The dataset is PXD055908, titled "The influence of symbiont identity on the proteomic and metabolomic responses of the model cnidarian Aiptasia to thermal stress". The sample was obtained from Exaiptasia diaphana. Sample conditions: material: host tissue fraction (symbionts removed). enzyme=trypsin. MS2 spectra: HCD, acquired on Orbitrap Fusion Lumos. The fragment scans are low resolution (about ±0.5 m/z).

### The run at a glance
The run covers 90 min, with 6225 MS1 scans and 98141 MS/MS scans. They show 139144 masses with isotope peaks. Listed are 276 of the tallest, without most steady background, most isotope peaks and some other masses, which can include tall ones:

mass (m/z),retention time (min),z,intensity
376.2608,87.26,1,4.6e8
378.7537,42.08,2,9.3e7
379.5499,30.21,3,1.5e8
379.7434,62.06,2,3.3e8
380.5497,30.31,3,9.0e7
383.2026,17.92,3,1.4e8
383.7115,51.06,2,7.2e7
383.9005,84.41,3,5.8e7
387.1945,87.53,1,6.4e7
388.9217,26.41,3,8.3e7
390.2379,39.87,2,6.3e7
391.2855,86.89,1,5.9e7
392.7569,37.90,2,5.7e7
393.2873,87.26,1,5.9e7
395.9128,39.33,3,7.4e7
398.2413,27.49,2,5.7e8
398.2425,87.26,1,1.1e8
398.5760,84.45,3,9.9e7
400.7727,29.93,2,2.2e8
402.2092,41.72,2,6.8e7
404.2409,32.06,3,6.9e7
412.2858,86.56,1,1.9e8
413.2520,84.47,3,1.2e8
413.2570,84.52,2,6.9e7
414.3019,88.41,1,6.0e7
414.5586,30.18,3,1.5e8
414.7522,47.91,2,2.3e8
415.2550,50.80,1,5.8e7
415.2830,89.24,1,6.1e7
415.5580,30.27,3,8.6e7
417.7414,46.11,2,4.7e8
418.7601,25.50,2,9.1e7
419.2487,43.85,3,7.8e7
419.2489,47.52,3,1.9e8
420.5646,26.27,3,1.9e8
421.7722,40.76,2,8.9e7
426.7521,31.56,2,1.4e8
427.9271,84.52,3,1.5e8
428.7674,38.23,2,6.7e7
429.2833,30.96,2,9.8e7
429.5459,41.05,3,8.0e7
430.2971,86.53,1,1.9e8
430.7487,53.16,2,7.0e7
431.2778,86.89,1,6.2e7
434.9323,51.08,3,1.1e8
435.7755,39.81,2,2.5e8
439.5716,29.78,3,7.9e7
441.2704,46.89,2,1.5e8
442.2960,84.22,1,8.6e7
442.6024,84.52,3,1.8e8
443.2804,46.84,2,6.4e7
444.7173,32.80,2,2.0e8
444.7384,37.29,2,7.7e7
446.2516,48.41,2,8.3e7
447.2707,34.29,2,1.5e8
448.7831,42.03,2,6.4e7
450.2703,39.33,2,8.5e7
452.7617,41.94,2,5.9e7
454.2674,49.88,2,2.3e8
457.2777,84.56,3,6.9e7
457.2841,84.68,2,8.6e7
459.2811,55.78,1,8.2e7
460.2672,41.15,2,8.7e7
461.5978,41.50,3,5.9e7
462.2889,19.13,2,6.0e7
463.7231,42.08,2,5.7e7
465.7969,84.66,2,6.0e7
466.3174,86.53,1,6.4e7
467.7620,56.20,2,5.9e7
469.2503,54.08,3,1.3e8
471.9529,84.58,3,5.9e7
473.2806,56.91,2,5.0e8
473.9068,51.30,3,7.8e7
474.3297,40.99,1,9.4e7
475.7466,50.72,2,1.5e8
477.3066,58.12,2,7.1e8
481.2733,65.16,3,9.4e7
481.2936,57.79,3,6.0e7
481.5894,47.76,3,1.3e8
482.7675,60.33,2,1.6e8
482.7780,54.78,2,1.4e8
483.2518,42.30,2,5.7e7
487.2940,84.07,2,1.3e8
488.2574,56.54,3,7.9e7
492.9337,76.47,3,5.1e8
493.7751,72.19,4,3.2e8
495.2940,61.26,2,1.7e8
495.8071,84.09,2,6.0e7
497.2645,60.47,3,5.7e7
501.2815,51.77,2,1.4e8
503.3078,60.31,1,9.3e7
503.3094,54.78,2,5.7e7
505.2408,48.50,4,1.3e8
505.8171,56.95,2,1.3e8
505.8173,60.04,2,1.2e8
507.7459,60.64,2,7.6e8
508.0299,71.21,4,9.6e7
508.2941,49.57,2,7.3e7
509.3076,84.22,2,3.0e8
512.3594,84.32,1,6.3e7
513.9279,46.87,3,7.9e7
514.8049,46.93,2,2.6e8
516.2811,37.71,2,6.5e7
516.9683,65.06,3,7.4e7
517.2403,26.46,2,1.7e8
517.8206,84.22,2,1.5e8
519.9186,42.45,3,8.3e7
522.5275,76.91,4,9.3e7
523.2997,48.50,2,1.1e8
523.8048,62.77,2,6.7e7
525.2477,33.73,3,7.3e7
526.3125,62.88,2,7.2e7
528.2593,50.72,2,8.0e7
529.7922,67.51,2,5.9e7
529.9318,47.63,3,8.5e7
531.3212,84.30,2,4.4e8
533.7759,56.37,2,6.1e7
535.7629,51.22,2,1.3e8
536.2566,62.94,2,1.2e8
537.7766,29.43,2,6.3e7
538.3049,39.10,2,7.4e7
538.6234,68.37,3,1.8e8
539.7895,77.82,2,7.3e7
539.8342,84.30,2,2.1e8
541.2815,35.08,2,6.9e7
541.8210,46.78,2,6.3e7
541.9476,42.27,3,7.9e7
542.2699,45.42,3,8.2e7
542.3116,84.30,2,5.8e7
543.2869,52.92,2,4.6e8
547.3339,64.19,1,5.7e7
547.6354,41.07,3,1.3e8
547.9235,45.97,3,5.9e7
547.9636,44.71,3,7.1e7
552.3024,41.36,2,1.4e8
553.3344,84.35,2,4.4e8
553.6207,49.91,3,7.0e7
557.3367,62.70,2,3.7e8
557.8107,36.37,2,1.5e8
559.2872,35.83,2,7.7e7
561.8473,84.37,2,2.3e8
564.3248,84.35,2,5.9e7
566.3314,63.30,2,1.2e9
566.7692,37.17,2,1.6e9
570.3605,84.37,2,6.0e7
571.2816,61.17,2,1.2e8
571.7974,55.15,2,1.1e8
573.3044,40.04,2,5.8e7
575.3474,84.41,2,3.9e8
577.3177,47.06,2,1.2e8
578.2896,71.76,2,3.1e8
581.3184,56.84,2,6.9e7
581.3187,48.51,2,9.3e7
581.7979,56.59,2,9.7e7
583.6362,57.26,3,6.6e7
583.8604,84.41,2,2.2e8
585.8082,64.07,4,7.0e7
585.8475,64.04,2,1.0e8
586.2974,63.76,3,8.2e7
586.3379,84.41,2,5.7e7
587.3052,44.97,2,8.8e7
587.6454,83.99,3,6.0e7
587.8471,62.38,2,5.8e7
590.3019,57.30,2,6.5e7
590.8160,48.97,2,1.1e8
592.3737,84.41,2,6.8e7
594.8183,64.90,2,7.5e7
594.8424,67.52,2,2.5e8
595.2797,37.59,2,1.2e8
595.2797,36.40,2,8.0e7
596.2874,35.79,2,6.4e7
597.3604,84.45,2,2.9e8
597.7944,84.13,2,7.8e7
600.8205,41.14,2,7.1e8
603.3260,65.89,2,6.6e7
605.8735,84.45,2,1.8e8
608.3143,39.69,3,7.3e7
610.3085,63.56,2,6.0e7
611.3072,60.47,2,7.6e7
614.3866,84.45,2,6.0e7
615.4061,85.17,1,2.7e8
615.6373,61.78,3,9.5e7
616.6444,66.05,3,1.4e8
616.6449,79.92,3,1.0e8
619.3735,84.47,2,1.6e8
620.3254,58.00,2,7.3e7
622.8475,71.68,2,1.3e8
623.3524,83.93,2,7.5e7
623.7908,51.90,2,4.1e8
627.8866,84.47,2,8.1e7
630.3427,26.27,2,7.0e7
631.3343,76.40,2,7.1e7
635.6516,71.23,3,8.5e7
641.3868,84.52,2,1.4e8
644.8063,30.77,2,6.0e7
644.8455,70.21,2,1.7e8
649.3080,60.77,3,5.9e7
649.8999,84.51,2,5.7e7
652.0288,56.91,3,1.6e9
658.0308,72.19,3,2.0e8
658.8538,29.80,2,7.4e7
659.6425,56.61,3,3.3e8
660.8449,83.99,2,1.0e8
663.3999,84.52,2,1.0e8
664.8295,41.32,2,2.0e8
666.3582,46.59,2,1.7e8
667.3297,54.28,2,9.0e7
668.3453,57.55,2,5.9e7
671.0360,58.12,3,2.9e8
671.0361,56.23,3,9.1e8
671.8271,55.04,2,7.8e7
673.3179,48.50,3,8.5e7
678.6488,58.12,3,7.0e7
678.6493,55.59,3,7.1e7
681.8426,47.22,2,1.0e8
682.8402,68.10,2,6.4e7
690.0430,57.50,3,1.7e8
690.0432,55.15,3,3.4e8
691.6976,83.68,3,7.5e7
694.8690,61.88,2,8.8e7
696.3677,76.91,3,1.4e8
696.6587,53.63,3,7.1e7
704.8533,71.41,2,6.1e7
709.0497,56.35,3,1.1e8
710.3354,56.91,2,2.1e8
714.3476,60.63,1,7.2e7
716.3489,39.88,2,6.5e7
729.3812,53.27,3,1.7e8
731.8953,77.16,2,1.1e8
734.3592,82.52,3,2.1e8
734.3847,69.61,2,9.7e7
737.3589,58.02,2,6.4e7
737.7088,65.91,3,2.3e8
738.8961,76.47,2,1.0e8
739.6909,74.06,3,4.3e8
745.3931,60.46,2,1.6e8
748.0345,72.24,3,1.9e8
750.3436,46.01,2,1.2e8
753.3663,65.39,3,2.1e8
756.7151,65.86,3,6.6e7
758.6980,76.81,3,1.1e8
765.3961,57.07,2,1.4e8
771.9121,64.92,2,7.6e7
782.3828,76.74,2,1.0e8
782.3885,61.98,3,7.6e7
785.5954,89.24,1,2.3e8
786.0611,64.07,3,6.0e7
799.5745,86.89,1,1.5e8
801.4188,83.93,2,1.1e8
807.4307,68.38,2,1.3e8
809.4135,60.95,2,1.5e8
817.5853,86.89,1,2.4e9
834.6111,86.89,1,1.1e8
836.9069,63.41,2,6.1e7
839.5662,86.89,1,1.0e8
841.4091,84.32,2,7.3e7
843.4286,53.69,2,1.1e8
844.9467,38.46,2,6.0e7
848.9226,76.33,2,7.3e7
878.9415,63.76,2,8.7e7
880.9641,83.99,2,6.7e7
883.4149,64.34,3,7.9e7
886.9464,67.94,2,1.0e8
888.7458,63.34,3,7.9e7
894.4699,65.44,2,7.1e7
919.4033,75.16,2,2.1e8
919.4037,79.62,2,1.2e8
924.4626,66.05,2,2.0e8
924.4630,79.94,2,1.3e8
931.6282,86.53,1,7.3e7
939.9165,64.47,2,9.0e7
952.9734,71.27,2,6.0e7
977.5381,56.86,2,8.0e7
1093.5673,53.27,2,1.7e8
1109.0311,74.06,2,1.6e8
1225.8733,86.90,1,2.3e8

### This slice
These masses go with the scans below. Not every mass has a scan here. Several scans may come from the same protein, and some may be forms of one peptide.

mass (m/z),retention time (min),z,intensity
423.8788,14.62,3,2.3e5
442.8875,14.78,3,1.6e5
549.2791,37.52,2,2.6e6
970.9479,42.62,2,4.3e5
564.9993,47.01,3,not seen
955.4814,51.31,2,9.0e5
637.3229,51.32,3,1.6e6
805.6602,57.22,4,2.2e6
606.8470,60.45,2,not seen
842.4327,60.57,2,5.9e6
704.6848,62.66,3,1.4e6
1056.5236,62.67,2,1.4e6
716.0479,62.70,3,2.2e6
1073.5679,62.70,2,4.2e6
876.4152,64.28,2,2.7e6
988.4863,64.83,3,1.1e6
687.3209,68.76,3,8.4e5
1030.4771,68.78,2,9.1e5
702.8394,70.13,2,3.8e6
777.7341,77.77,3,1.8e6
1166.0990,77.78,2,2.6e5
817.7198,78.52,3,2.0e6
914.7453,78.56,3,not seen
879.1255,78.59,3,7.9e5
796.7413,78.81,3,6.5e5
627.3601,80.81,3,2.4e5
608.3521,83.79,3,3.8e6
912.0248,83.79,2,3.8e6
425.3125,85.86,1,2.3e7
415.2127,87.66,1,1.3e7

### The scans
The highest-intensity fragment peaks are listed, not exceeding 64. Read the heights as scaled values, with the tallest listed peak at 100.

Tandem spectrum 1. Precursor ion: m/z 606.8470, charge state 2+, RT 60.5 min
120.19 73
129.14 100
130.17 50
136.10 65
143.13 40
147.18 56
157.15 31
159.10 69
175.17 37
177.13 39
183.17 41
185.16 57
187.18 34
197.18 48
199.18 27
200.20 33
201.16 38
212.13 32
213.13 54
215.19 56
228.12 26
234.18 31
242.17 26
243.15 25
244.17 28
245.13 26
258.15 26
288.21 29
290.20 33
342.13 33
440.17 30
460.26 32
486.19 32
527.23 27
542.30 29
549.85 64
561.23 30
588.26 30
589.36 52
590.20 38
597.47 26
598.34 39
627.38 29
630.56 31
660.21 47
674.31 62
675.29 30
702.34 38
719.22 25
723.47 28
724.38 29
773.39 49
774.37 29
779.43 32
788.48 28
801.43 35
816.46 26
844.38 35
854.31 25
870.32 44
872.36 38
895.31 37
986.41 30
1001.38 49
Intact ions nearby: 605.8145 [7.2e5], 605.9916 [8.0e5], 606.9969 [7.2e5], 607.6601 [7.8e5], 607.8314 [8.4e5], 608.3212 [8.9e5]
Fragment assignments: y1 = 147.18, y4 = 460.26, y5 = 561.23, y6 = 674.31, y7 = 773.39, y9 = 1001.38, y10^2+ = 549.85, b2 = 212.13, b4 = 440.17, y6 isotope = 675.29, y7 isotope = 774.37
Putative peptide: NPDIVLTIEAK, 99%
Protein: Uncharacterized protein (A0A913X7I8)

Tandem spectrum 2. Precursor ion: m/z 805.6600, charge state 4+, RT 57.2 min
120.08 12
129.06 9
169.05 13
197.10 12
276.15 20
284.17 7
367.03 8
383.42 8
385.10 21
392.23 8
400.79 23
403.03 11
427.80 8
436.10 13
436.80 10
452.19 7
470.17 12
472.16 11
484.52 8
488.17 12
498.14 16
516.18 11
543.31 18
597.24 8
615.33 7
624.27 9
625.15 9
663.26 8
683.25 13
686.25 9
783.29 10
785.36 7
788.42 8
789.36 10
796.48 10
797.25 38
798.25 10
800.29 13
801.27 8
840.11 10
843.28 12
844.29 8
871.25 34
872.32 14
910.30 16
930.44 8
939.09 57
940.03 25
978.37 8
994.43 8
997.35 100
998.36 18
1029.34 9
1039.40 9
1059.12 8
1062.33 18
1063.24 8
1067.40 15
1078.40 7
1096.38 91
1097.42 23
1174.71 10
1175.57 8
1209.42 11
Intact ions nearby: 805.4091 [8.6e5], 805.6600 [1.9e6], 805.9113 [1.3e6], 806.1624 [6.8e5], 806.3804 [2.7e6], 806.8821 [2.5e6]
Fragment assignments: y5 = 543.31, y7 = 785.36, y9 = 1029.34, y14^2+ = 789.36, y15^2+ = 840.11, y17^2+ = 939.09, y21^2+ = 1174.71, b6 = 686.25, b7 = 800.29, b7^2+ = 400.79, b8 = 871.25, b8^2+ = 436.10, b9^2+ = 484.52, b10 = 1067.40, a8 = 843.28, y1-H2O or b2^2+ = 129.06, b7-NH3 or y21^3+ = 783.29, b19^2+ or a10 = 1039.40, immonium F = 120.08, b7 isotope = 801.27, b8 isotope = 872.32
Putative peptide: VRDSNNNAPVFQPTTYSANIDENKPVLSK isolated at M+1, 99%
Protein: Uncharacterized protein (A0A913X7I8)

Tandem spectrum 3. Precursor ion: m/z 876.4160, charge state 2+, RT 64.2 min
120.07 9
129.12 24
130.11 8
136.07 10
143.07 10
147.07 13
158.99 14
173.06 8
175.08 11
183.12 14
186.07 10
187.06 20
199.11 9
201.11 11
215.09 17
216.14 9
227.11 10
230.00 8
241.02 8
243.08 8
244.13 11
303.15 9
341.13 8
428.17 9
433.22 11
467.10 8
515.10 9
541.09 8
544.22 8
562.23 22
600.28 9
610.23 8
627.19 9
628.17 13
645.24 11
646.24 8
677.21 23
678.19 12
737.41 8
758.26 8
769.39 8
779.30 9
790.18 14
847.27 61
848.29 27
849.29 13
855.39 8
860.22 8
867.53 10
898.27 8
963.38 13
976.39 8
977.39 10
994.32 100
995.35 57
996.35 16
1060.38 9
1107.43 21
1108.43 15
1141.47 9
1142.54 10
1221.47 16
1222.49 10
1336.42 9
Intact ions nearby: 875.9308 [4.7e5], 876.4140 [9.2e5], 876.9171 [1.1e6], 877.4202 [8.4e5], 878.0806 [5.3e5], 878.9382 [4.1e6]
Fragment assignments: y1 = 175.08, y4 = 433.22, y5 = 562.23, y6 = 677.21, y7 = 790.18, y8 = 847.27, y9 = 994.32, y10 = 1107.43, y11 = 1221.47, y12 = 1336.42, b2 = 201.11, b7 = 645.24, b8 = 758.26, y5-H2O = 544.22, y9-H2O = 976.39, y9-NH3 = 977.39, b2-H2O = 183.12, b7-H2O = 627.19, b7-NH3 = 628.17, a2 = 173.06, p-H2O^2+ = 867.53, immonium F = 120.07, y6 isotope = 678.19, y8 isotope = 848.29, y9 isotope = 995.35, y10 isotope = 1108.43, y11 isotope = 1222.49
Putative peptide: ISSGADNIFGLDENSGR, 99%
Protein: Uncharacterized protein (A0A913X7I8)

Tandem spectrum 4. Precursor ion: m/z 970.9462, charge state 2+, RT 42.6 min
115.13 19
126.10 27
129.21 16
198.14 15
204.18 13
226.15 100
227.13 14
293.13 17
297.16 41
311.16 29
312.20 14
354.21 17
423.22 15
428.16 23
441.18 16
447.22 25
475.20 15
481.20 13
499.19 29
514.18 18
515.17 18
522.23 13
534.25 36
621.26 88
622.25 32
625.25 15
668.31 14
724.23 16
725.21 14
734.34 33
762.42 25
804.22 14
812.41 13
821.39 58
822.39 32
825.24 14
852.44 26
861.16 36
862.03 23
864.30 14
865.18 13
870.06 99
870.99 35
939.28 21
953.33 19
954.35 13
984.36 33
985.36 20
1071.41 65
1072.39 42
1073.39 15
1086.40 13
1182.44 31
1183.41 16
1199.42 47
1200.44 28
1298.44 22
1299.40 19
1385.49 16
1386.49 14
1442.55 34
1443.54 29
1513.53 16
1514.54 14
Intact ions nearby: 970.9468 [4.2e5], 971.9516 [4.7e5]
Fragment assignments: y4 = 447.22, y5 = 534.25, y6 = 621.26, y7 = 734.34, y8 = 821.39, y9 = 984.36, y10 = 1071.41, y11 = 1199.42, y13 = 1385.49, y14 = 1442.55, y17^2+ = 870.06, b4 = 428.16, b5 = 499.19, y16-H2O^2+ = 812.41, b5-H2O = 481.20, b7-H2O = 625.25, b8-H2O = 724.23, b9-H2O = 852.44, y6 isotope = 622.25, y8 isotope = 822.39, y9 isotope = 985.36, y10 isotope = 1072.39, y11 isotope = 1200.44, y13 isotope = 1386.49, y14 isotope = 1443.54
Putative peptide: DSPQAGSVQSYSISSGNEK, 99%
Protein: Uncharacterized protein (A0A913X7I8)

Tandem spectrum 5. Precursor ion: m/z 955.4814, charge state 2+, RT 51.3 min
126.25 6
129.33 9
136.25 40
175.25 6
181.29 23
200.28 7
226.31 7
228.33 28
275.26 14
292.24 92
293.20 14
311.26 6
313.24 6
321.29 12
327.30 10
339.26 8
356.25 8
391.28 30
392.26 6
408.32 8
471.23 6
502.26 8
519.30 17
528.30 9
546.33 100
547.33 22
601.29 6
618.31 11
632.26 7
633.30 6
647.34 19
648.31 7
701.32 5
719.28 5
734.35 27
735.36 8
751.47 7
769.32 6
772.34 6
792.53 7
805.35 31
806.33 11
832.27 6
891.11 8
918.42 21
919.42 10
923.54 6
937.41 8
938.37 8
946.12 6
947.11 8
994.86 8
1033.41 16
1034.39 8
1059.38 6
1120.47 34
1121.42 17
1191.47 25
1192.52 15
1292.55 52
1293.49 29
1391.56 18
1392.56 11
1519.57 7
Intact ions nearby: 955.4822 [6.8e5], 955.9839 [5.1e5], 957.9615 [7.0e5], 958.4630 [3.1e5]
Fragment assignments: y3 = 321.29, y5 = 546.33, y6 = 647.34, y7 = 734.35, y8 = 805.35, y9 = 918.42, y10 = 1033.41, y11 = 1120.47, y12 = 1191.47, y13 = 1292.55, y14 = 1391.56, y15 = 1519.57, b2 = 292.24, b3 = 391.28, b4 = 519.30, b5 = 618.31, b6 = 719.28, y5-H2O = 528.30, y15-H2O^2+ = 751.47, b2-NH3 = 275.26, b4-NH3 = 502.26, b5-NH3 = 601.29, b6-H2O = 701.32, b7-H2O = 772.34, b3 isotope = 392.26, y5 isotope = 547.33, y6 isotope = 648.31, y7 isotope = 735.36, y8 isotope = 806.33, y9 isotope = 919.42, y10 isotope = 1034.39, y11 isotope = 1121.42, y12 isotope = 1192.52, y13 isotope = 1293.49, y14 isotope = 1392.56
Putative peptide: YQVQVTASDIASTPQSSK, 99%
Protein: Uncharacterized protein (A0A913X7I8)

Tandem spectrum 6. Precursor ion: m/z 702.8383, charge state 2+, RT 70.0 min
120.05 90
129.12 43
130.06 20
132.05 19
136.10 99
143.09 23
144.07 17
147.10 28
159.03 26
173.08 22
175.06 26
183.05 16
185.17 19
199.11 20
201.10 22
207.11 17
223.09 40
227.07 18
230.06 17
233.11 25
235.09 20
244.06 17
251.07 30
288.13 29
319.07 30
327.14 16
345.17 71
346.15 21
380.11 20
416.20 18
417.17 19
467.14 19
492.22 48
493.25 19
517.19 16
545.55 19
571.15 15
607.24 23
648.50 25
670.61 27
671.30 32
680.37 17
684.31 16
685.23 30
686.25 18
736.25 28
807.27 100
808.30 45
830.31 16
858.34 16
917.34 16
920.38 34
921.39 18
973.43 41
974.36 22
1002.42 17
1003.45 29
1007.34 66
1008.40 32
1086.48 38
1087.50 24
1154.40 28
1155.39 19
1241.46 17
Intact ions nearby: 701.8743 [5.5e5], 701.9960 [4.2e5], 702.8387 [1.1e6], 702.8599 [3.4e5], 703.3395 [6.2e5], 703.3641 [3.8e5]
Fragment assignments: y1 = 147.10, y3 = 345.17, y4 = 492.22, y5 = 607.24, y6 = 736.25, y7 = 807.27, y8 = 920.38, y9 = 1007.34, y10 = 1154.40, y11 = 1241.46, b2 = 251.07, y1-H2O = 129.12, y2-H2O = 230.06, y3-H2O = 327.14, b2-H2O = 233.11, b3-H2O = 380.11, b4-H2O = 467.14, a2 = 223.09, immonium F = 120.05, y4 isotope = 493.25, y7 isotope = 808.30, y8 isotope = 921.39, y9 isotope = 1008.40, y10 isotope = 1155.39
Putative peptide: YSFSIAEDFPTK, 99%
Protein: Uncharacterized protein (A0A913X7I8)

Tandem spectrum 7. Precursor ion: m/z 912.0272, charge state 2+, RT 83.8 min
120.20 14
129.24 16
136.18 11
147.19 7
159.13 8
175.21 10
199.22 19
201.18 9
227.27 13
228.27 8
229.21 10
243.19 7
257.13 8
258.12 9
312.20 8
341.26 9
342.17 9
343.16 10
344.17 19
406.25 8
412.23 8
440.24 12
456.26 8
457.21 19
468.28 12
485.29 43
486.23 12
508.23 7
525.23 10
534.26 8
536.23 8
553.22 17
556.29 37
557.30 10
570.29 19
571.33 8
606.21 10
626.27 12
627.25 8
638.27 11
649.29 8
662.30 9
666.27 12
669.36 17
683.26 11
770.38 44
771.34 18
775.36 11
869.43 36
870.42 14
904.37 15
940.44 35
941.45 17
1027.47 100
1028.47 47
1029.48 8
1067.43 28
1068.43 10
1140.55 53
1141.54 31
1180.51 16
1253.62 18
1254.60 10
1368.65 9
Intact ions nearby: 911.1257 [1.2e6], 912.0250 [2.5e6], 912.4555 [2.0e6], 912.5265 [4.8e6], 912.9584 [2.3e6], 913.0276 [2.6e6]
Fragment assignments: y1 = 175.21, y4 = 485.29, y5 = 556.29, y6 = 669.36, y7 = 770.38, y8 = 869.43, y9 = 940.44, y10 = 1027.47, y11 = 1140.55, y12 = 1253.62, y13 = 1368.65, b2 = 227.27, b3 = 341.26, b5 = 570.29, b6 = 683.26, y2-NH3 = 257.13, y4-NH3 = 468.28, b5-NH3 = 553.22, b6-NH3 = 666.27, a2 = 199.22, y4 isotope = 486.23, y5 isotope = 557.30, b5 isotope = 571.33, y7 isotope = 771.34, y8 isotope = 870.42, y9 isotope = 941.45, y10 isotope = 1028.47, y11 isotope = 1141.54, y12 isotope = 1254.60
Putative peptide: ILNNDLLSAVTLAPNVR, 99%
Protein: Uncharacterized protein (A0A913X7I8)

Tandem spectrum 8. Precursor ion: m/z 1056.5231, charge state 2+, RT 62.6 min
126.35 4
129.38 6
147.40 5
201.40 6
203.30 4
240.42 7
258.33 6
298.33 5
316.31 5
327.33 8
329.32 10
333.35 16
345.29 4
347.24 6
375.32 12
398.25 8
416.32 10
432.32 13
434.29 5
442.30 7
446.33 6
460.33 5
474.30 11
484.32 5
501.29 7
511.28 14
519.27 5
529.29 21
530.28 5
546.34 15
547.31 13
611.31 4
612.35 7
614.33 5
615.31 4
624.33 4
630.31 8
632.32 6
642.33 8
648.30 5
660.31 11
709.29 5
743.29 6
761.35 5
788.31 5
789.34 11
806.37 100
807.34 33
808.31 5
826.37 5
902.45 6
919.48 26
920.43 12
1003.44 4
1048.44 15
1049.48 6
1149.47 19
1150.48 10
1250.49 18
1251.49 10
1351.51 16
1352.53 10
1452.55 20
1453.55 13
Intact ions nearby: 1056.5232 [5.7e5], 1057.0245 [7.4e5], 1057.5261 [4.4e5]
Fragment assignments: y3 = 333.35, y4 = 432.32, y5 = 546.34, y6 = 709.29, y7 = 806.37, y8 = 919.48, y9 = 1048.44, y10 = 1149.47, y11 = 1250.49, y12 = 1351.51, y13 = 1452.55, b5 = 460.33, b7 = 660.31, b8 = 761.35, y7-H2O = 788.31, y7-NH3 = 789.34, y8-NH3 = 902.45, b5-H2O = 442.30, b7-H2O = 642.33, b8-H2O = 743.29, a4 = 375.32, a6 = 519.27, a7 = 632.32, b6-H2O or y5-NH3 = 529.29, y7 isotope = 807.34, y8 isotope = 920.43, y9 isotope = 1049.48, y10 isotope = 1150.48, y11 isotope = 1251.49, y12 isotope = 1352.53, y13 isotope = 1453.55
Putative peptide: ISDSGSITTTTELPYNVGEK, 99%
Protein: Uncharacterized protein (A0A913X7I8)

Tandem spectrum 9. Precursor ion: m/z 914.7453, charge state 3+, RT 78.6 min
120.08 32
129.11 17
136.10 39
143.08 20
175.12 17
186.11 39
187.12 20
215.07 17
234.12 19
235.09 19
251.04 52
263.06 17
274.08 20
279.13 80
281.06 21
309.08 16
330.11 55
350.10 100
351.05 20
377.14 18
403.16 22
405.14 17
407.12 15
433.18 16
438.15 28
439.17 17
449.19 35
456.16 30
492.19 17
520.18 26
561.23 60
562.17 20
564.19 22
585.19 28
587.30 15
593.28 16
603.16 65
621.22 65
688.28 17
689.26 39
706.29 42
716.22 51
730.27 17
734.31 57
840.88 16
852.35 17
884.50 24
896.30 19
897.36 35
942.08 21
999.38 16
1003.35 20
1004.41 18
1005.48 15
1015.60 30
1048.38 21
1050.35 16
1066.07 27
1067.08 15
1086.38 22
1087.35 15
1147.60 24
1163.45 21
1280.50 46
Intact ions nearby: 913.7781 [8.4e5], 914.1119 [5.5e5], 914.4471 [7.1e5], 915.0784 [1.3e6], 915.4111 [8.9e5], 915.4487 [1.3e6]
Fragment assignments: y2 = 234.12, y5 = 561.23, y6 = 689.26, y7 = 852.35, y8 = 999.38, y9 = 1086.38, y15^2+ = 840.88, y16^2+ = 884.50, y17^2+ = 942.08, y18^2+ = 1015.60, y19^2+ = 1066.07, y20^2+ = 1147.60, b2 = 279.13, b3 = 350.10, b4 = 449.19, y1-H2O = 129.11, a2 = 251.04, immonium F = 120.08, immonium Y = 136.10, b3 isotope = 351.05, y5 isotope = 562.17, y9 isotope = 1087.35
Putative peptide: DYAVYTFDSSSGDTFSFYKPTESK, 99%
Protein: Uncharacterized protein (A0A913X7I8)

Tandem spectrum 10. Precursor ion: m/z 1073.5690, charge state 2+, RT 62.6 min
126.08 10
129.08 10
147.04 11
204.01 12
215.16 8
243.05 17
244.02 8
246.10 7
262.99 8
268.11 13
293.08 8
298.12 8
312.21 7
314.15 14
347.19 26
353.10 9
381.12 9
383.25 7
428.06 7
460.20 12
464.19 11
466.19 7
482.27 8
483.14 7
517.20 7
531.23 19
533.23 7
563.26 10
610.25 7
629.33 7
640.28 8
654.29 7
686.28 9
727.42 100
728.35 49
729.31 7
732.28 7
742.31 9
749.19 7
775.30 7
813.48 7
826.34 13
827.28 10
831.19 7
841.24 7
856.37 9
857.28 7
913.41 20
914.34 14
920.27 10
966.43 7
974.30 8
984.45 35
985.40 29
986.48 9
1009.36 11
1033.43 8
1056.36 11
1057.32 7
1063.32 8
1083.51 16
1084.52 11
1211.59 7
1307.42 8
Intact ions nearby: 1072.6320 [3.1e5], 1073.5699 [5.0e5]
Fragment assignments: y1 = 147.04, y2 = 246.10, y3 = 347.19, y4 = 460.20, y5 = 531.23, y7 = 727.42, y8 = 826.34, y9 = 913.41, y10 = 984.45, y11 = 1083.51, y12 = 1211.59, b2 = 243.05, b3 = 314.15, b11 = 1063.32, y1-H2O = 129.08, y10-H2O = 966.43, y11-H2O^2+ = 533.23, b4-H2O = 383.25, a2 = 215.16, y7 isotope = 728.35, y9 isotope = 914.34, y11 isotope = 1084.52
Putative peptide: IEASTGSSSDQVASVPVAITVK, 99%
Protein: Uncharacterized protein (A0A913X7I8)

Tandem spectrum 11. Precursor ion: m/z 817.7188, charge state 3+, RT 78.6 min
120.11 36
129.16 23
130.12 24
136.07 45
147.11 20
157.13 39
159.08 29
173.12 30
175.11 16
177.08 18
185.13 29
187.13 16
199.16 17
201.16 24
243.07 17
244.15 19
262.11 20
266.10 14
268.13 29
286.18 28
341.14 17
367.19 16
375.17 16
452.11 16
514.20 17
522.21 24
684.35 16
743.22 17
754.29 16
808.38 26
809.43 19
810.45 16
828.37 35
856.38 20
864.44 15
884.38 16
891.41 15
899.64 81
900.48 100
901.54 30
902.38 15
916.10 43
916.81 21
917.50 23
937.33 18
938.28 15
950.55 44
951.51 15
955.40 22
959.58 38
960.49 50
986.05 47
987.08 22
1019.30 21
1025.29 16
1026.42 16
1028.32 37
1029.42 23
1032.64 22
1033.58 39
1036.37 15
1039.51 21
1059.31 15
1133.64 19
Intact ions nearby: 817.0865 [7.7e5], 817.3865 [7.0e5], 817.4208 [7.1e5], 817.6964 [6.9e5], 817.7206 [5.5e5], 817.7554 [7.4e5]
Fragment assignments: y1 = 147.11, y4 = 514.20, y6 = 684.35, y8 = 828.37, y9 = 899.64, y10 = 1028.32, b2 = 187.13, b10 = 960.49, b11 = 1059.31, b18^2+ = 884.38, y1-H2O = 129.16, y1-NH3 = 130.12, a2 = 159.08, immonium F = 120.11, immonium Y = 136.07, y10 isotope = 1029.42
Putative peptide: DADSGDDGKVVYSIEAGSGLGYFK isolated at M+1, 90%
Protein: Uncharacterized protein (A0A913X7I8)

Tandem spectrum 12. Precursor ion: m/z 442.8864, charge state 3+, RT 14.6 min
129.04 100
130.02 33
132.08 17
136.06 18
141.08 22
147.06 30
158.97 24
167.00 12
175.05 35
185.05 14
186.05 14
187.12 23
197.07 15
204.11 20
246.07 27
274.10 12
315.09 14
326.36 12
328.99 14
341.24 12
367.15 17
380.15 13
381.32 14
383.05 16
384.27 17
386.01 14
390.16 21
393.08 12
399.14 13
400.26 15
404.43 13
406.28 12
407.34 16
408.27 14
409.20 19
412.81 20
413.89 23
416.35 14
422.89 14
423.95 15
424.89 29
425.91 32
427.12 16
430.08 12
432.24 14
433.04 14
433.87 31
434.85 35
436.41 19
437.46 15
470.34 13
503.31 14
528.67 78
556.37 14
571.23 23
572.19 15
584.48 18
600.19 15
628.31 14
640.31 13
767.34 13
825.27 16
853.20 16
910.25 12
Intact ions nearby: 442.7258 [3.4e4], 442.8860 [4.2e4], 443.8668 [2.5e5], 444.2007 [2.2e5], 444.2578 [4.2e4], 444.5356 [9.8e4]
Fragment assignments: y1 = 175.05, y5 = 571.23, y7 = 767.34, y7^2+ = 384.27, y8^2+ = 470.34, y11^2+ = 628.31, b2 = 158.97, b3 = 274.10, b6^2+ = 328.99, b8^2+ = 407.34, b9 = 910.25, b2-H2O = 141.08, a3 = 246.07
Putative peptide: ASDND(+57.02)PVGPNKR, 60%; ASDNDPVGPNK(+57.02)R, 10%
Protein: Uncharacterized protein (A0A913X7I8), if the peptide is right

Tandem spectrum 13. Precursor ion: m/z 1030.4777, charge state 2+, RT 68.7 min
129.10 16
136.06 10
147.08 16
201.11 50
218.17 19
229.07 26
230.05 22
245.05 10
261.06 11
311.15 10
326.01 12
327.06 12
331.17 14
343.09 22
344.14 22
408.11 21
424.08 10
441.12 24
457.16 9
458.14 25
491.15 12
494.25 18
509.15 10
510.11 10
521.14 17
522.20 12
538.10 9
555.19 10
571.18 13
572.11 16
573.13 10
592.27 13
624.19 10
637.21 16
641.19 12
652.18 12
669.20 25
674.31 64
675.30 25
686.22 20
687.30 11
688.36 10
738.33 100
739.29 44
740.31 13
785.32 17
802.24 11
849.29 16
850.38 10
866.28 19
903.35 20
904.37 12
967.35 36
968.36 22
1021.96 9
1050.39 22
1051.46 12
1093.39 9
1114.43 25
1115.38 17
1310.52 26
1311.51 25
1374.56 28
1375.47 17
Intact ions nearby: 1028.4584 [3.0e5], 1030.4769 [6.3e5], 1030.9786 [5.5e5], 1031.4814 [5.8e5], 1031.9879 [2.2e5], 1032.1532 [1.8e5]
Fragment assignments: y1 = 147.08, y2 = 218.17, y3 = 331.17, y4 = 494.25, y5 = 641.19, y6 = 738.33, y7 = 866.28, y8 = 967.35, y9 = 1114.43, y11 = 1374.56, b2 = 229.07, b3 = 343.09, b4 = 458.14, b5 = 572.11, b6 = 686.22, b9 = 1093.39, y1-H2O = 129.10, b3-NH3 = 326.01, b4-NH3 = 441.12, b5-NH3 = 555.19, b6-NH3 = 669.20, a2 = 201.11, immonium Y = 136.06, b6 isotope = 687.30, y6 isotope = 739.29, y8 isotope = 968.36, y9 isotope = 1115.38, y11 isotope = 1375.47
Putative peptide: DINDNNPYFTQPM(+15.99)YLAK, 99%
Protein: Uncharacterized protein (A0A913X7I8)

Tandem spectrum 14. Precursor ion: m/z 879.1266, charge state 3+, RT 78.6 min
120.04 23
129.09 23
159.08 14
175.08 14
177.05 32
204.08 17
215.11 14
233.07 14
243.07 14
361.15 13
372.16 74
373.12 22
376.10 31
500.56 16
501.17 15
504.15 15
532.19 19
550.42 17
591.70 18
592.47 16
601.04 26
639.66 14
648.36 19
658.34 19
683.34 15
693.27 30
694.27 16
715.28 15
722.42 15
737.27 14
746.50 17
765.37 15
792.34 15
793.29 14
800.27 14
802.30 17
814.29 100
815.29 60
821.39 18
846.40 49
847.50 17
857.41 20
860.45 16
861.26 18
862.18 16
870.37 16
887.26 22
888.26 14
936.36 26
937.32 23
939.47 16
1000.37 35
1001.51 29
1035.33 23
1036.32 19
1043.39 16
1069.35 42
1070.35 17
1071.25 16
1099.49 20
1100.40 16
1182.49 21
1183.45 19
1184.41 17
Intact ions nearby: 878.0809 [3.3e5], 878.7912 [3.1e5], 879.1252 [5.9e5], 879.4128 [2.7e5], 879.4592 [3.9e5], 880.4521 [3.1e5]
Fragment assignments: y2 = 204.08, y4 = 372.16, y7 = 658.34, y8 = 821.39, y9 = 936.36, y10 = 1035.33, b4 = 532.19, b8 = 887.26, b9 = 1000.37, b10 = 1099.49, b10^2+ = 550.42, b11^2+ = 601.04, b13^2+ = 693.27, b15^2+ = 800.27, b8-NH3 = 870.37, b11-H2O = 1182.49, b12-H2O^2+ = 648.36, immonium F = 120.04, y4 isotope = 373.12, b8 isotope = 888.26, y10 isotope = 1036.32, b10 isotope = 1100.40, b11-H2O isotope = 1183.45
Putative peptide: FRIDPNSGLVTLASQVDYNTAPAGK isolated at M+1, 99%
Protein: Uncharacterized protein (A0A913X7I8)

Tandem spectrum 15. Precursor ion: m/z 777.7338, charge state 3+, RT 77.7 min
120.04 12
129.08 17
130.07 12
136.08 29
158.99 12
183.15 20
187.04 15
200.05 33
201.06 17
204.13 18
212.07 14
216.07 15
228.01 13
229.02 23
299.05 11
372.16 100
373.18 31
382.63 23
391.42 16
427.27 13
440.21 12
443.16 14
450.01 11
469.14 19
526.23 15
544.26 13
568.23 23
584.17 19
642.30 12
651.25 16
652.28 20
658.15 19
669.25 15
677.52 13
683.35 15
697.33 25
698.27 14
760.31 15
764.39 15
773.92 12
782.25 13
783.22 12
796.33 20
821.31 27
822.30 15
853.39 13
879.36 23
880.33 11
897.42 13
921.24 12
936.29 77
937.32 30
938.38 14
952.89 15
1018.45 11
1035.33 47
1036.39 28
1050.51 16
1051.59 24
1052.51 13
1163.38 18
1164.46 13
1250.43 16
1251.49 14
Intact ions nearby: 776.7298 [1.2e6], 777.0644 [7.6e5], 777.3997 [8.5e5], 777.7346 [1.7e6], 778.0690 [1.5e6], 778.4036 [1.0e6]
Fragment assignments: y2 = 204.13, y4 = 372.16, y5 = 443.16, y6 = 544.26, y7 = 658.15, y8 = 821.31, y9 = 936.29, y10 = 1035.33, y11 = 1163.38, y12 = 1250.43, b2 = 229.02, b4 = 440.21, b6 = 584.17, b7 = 697.33, b8 = 796.33, b9 = 897.42, y6-H2O = 526.23, y10-NH3 = 1018.45, b9-H2O = 879.36, y2-NH3 or y4^2+ = 187.04, immonium Y = 136.08, y4 isotope = 373.18, y8 isotope = 822.30, b9-H2O isotope = 880.33, y9 isotope = 937.32, y10 isotope = 1036.39, y11 isotope = 1164.46, y12 isotope = 1251.49
Putative peptide: IDPNSGLVTLASQVDYNTAPAGK, 99%
Protein: Uncharacterized protein (A0A913X7I8)

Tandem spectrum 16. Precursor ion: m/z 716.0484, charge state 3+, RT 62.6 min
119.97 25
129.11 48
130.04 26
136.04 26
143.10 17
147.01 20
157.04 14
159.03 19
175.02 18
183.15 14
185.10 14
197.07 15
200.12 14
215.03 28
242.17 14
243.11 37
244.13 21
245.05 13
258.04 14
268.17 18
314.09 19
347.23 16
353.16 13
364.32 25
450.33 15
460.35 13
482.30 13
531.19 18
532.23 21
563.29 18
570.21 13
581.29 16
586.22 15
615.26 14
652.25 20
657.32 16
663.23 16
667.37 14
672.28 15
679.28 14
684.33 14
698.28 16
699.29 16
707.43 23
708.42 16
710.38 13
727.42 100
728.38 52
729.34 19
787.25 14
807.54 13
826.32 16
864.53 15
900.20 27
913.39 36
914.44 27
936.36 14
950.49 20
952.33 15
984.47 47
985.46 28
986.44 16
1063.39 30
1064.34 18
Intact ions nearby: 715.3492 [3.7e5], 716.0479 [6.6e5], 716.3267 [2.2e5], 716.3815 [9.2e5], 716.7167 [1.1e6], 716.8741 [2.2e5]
Same neutral mass as scan 10, at another charge and at about the same time. Shared peaks include scan 10's b11, y1, y3, y4, y7, y8, y9 and y10.
Fragment assignments: y1 = 147.01, y3 = 347.23, y4 = 460.35, y7 = 727.42, y7^2+ = 364.32, y8 = 826.32, y9 = 913.39, y10 = 984.47, y14^2+ = 707.43, b2 = 243.11, b3 = 314.09, b11 = 1063.39, b11^2+ = 532.23, y1-H2O = 129.11, a2 = 215.03, y5 or a6 = 531.19, b15^2+ or y7-NH3 = 710.38, y7 isotope = 728.38, y9 isotope = 914.44, y10 isotope = 985.46, b11 isotope = 1064.34
Putative peptide: IEASTGSSSDQVASVPVAITVK, 99%
Protein: Uncharacterized protein (A0A913X7I8)

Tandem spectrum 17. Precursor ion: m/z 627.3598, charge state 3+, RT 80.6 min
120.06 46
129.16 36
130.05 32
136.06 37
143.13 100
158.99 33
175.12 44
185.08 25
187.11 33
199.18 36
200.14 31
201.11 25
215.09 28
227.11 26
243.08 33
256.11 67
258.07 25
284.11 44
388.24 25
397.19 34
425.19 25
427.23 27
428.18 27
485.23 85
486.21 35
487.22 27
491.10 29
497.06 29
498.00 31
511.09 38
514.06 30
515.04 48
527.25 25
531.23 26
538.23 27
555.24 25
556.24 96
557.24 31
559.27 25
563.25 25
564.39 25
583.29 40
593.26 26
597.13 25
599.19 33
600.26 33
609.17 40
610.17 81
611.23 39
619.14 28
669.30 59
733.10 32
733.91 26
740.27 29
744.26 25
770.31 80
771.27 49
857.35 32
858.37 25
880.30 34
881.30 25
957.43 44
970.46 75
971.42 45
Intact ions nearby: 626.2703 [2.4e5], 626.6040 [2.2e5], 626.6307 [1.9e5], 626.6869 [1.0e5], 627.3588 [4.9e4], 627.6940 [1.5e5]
Fragment assignments: y1 = 175.12, y3 = 388.24, y4 = 485.23, y5 = 556.24, y6 = 669.30, y7 = 770.31, y10^2+ = 514.06, b2 = 284.11, b6 = 740.27, y5-H2O = 538.23, a1 = 143.13, a2 or y2-H2O = 256.11, y4 isotope = 486.21, y5 isotope = 557.24, y7 isotope = 771.27
Putative peptide: (+57.02)-ILNNDLLSAVTLAPNVR, 35%; ILNND(+57.02)LLSAVTLAPNVR, 25%
Protein: Uncharacterized protein (A0A913X7I8), if the peptide is right

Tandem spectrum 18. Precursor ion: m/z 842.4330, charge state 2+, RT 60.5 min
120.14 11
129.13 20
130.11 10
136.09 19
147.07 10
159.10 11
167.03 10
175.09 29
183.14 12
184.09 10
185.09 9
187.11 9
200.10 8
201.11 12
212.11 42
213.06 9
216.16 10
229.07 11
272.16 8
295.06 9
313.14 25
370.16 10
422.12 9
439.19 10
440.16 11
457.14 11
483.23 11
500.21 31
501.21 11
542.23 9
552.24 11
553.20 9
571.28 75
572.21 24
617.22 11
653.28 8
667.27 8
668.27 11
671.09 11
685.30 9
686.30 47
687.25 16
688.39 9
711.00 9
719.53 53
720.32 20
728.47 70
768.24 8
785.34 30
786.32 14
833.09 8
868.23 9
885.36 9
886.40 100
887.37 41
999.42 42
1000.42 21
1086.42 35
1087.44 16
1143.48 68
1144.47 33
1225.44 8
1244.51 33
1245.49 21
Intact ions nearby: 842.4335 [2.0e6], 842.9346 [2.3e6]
Fragment assignments: y1 = 175.09, y4 = 500.21, y5 = 571.28, y6 = 686.30, y7 = 785.34, y8 = 886.40, y9 = 999.42, y10 = 1086.42, y11 = 1143.48, y12 = 1244.51, y14^2+ = 728.47, b2 = 229.07, b4 = 440.16, b7 = 685.30, y4-NH3 = 483.23, b4-H2O = 422.12, b7-H2O = 667.27, a2 = 201.11, b7-NH3 or y6-H2O = 668.27, y4 isotope = 501.21, y5 isotope = 572.21, y6 isotope = 687.25, y7 isotope = 786.32, y8 isotope = 887.37, y9 isotope = 1000.42, y10 isotope = 1087.44, y11 isotope = 1144.47, y12 isotope = 1245.49
Putative peptide: IDPNTGSITVDAPLDR, 99%
Protein: Uncharacterized protein (A0A913X7I8)

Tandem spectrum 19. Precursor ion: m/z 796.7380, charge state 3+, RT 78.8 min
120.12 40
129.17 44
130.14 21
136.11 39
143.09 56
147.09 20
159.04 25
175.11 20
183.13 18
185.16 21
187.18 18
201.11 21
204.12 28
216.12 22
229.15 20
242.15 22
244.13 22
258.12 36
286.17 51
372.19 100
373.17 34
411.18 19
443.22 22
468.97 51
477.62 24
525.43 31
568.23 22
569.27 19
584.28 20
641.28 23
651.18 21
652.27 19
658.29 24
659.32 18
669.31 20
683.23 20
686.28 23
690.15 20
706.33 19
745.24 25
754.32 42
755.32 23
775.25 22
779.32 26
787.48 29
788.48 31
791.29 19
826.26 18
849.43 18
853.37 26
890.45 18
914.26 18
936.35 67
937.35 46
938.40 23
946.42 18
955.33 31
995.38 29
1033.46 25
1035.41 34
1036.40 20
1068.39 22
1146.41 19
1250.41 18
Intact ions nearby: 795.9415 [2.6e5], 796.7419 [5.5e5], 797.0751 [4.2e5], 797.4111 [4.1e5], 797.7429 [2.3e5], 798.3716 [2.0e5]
Against scan 15, this peptide measures about 57.01 Da heavier. Recurring here: scan 15's y2, y4, y5, y7, y9, y10 and y12. Moved by the same mass: scan 15's b2 to 286.17, b6 to 641.28, b7 to 754.32, b8 to 853.37.
Fragment assignments: y1 = 147.09, y2 = 204.12, y4 = 372.19, y5 = 443.22, y7 = 658.29, y8^2+ = 411.18, y9 = 936.35, y9^2+ = 468.97, y10 = 1035.41, y12 = 1250.41, y19^2+ = 946.42, b2 = 286.17, b5 = 584.28, b6 = 641.28, b7 = 754.32, b8 = 853.37, a1 = 143.09, a2 = 258.12, immonium Y = 136.11, y4 isotope = 373.17, b7 isotope = 755.32, y9 isotope = 937.35, y10 isotope = 1036.40
Putative peptide: (+57.02)-IDPNSGLVTLASQVDYNTAPAGK, 60%; ID(+57.02)PNSGLVTLASQVDYNTAPAGK, 10%
Protein: Uncharacterized protein (A0A913X7I8), if the peptide is right

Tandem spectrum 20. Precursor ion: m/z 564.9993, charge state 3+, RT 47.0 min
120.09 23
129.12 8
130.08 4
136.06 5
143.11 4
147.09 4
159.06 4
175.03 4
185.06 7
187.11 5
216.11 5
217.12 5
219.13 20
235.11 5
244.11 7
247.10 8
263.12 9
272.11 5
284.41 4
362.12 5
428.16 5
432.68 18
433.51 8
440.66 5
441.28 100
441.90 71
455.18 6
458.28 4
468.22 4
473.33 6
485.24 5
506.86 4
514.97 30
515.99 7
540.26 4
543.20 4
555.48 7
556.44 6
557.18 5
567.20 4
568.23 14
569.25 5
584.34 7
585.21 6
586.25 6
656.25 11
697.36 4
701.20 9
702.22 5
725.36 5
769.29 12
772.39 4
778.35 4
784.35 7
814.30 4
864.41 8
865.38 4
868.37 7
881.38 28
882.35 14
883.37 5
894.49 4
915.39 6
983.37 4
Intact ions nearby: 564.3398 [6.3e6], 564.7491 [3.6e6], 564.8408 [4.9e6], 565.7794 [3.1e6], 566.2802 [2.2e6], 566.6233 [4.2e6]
Fragment assignments: y1 = 147.09, y2 = 244.11, y5 = 586.25, y6 = 701.20, y7 = 814.30, y8 = 915.39, y8^2+ = 458.28, y9^2+ = 514.97, b4 = 455.18, b5 = 568.23, b7 = 778.35, b13^2+ = 725.36, b4-H2O^2+ = 219.13, y6 isotope = 702.22
Putative peptide: GRQIIPITIDEGRPK, 99%
Protein: Uncharacterized protein (A0A913X7I8)

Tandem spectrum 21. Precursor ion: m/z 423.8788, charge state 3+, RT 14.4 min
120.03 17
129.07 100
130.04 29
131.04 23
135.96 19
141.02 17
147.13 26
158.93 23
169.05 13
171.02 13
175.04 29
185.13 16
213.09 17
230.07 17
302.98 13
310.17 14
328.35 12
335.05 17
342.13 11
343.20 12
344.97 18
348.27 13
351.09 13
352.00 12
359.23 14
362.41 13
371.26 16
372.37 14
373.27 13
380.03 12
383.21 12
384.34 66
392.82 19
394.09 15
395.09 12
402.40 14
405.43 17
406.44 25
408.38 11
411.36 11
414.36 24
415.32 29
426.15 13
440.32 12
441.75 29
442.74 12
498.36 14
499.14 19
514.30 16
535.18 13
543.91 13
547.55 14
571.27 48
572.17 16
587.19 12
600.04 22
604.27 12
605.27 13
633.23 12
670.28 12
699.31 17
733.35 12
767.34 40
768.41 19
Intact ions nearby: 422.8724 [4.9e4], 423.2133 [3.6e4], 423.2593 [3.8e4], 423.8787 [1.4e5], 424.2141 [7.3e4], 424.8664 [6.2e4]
Fragment assignments: y1 = 175.04, y4 = 514.30, y5 = 571.27, y6 = 670.28, y7 = 767.34, y7^2+ = 384.34, y8^2+ = 441.75, b2 = 158.93, b2-H2O = 141.02, y5 isotope = 572.17, y7 isotope = 768.41
Putative peptide: ASDNDPVGPNKR, 99%
Protein: Uncharacterized protein (A0A913X7I8)

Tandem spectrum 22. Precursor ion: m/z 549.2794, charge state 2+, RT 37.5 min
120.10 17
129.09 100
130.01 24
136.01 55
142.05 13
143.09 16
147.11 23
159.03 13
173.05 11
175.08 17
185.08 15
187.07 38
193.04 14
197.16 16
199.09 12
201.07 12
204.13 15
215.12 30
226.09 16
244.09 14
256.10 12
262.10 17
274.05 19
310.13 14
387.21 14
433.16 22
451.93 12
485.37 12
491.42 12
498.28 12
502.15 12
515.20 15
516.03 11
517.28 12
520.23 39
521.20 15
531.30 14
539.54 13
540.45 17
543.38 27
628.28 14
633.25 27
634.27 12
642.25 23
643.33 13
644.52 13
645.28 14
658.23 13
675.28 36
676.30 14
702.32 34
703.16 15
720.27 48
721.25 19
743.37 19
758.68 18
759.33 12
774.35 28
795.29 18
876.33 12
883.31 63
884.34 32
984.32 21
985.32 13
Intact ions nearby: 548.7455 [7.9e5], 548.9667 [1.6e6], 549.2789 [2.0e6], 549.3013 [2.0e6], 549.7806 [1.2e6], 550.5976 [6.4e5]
Fragment assignments: y1 = 147.11, y2 = 204.13, y5 = 433.16, y6 = 520.23, y7 = 633.25, y8 = 720.27, y9 = 883.31, y10 = 984.32, b2 = 215.12, y1-H2O = 129.09, y6-H2O = 502.15, b2-H2O = 197.16, b9-H2O = 876.33, a2 = 187.07, p-H2O^2+ = 540.45, immonium Y = 136.01, y6 isotope = 521.20, y7 isotope = 634.27, y8 isotope = 721.25, y9 isotope = 884.34, y10 isotope = 985.32
Putative peptide: LTYSLSGGDGK, 99%
Protein: Uncharacterized protein (A0A913X7I8)

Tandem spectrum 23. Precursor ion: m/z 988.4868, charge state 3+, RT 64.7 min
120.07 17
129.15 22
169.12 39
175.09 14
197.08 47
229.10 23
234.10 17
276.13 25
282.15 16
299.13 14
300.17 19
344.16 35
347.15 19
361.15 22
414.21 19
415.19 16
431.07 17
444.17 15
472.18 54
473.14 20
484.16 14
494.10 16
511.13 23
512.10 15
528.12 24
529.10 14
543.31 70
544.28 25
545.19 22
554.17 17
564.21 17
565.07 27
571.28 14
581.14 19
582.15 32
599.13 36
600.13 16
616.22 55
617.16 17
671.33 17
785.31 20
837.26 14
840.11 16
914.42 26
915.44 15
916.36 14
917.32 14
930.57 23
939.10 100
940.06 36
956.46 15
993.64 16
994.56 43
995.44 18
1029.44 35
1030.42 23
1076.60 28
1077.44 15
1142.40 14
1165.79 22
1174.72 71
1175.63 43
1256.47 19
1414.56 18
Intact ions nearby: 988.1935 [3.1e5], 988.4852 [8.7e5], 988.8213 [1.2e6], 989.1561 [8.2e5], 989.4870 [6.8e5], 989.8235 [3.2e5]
Fragment assignments: y2 = 234.10, y3 = 347.15, y5 = 543.31, y6 = 671.33, y7 = 785.31, y8 = 914.42, y9 = 1029.44, y10 = 1142.40, y11 = 1256.47, y13 = 1414.56, y13^3+ = 472.18, y15^2+ = 840.11, y17^2+ = 939.10, y19^2+ = 1076.60, y21^2+ = 1174.72, b4 = 431.07, b6 = 616.22, b3-H2O = 299.13, b5-NH3 = 528.12, b6-NH3 = 599.13, a2 = 175.09, immonium F = 120.07, y5 isotope = 544.28, b6-NH3 isotope = 600.13, b6 isotope = 617.16, y8 isotope = 915.44, y9 isotope = 1030.42
Putative peptide: DSNNNAPVFQPTTYSANIDENKPVLSK, 99%
Protein: Uncharacterized protein (A0A913X7I8)

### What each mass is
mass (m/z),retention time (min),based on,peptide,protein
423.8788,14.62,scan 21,ASDNDPVGPNKR,Uncharacterized protein (A0A913X7I8)
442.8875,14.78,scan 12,ASDND(+57.02)PVGPNKR (uncertain),"Uncharacterized protein (A0A913X7I8), if the peptide is right"
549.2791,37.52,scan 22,LTYSLSGGDGK,Uncharacterized protein (A0A913X7I8)
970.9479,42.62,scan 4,DSPQAGSVQSYSISSGNEK,Uncharacterized protein (A0A913X7I8)
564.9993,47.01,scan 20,GRQIIPITIDEGRPK,Uncharacterized protein (A0A913X7I8)
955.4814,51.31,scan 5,YQVQVTASDIASTPQSSK,Uncharacterized protein (A0A913X7I8)
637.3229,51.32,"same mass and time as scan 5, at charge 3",YQVQVTASDIASTPQSSK,Uncharacterized protein (A0A913X7I8)
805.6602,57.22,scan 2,VRDSNNNAPVFQPTTYSANIDENKPVLSK isolated at M+1,Uncharacterized protein (A0A913X7I8)
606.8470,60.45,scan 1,NPDIVLTIEAK,Uncharacterized protein (A0A913X7I8)
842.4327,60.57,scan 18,IDPNTGSITVDAPLDR,Uncharacterized protein (A0A913X7I8)
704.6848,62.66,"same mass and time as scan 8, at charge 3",ISDSGSITTTTELPYNVGEK,Uncharacterized protein (A0A913X7I8)
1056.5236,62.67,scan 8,ISDSGSITTTTELPYNVGEK,Uncharacterized protein (A0A913X7I8)
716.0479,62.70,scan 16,IEASTGSSSDQVASVPVAITVK,Uncharacterized protein (A0A913X7I8)
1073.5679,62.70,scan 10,IEASTGSSSDQVASVPVAITVK,Uncharacterized protein (A0A913X7I8)
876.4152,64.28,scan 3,ISSGADNIFGLDENSGR,Uncharacterized protein (A0A913X7I8)
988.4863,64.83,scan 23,DSNNNAPVFQPTTYSANIDENKPVLSK,Uncharacterized protein (A0A913X7I8)
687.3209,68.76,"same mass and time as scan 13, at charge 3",DINDNNPYFTQPM(+15.99)YLAK,Uncharacterized protein (A0A913X7I8)
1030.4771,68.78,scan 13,DINDNNPYFTQPM(+15.99)YLAK,Uncharacterized protein (A0A913X7I8)
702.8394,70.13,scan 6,YSFSIAEDFPTK,Uncharacterized protein (A0A913X7I8)
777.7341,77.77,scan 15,IDPNSGLVTLASQVDYNTAPAGK,Uncharacterized protein (A0A913X7I8)
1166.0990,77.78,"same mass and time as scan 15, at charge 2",IDPNSGLVTLASQVDYNTAPAGK,Uncharacterized protein (A0A913X7I8)
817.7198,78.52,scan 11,DADSGDDGKVVYSIEAGSGLGYFK isolated at M+1,Uncharacterized protein (A0A913X7I8)
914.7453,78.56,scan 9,DYAVYTFDSSSGDTFSFYKPTESK,Uncharacterized protein (A0A913X7I8)
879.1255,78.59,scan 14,FRIDPNSGLVTLASQVDYNTAPAGK isolated at M+1,Uncharacterized protein (A0A913X7I8)
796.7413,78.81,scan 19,(+57.02)-IDPNSGLVTLASQVDYNTAPAGK (uncertain),"Uncharacterized protein (A0A913X7I8), if the peptide is right"
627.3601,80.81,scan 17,(+57.02)-ILNNDLLSAVTLAPNVR (only a guess),"Uncharacterized protein (A0A913X7I8), if the peptide is right"
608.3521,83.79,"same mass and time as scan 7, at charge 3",ILNNDLLSAVTLAPNVR,Uncharacterized protein (A0A913X7I8)
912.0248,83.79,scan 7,ILNNDLLSAVTLAPNVR,Uncharacterized protein (A0A913X7I8)
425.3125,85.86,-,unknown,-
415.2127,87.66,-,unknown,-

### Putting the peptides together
- Scans 1, 2, 3, 4, 5, 6, 7, 8, 9, 10, 11, 13, 14, 15, 16, 18, 20, 21, 22 and 23: 19 peptides of Uncharacterized protein (A0A913X7I8). These scans cover residues 29-67, 74-93, 161-179, 210-220, 237-265, 369-380, 388-435, 499-538, 570-586, 716-732, 751-772 and 940-974 of its 4367 residues. Scans 12, 17 and 19 may belong here too.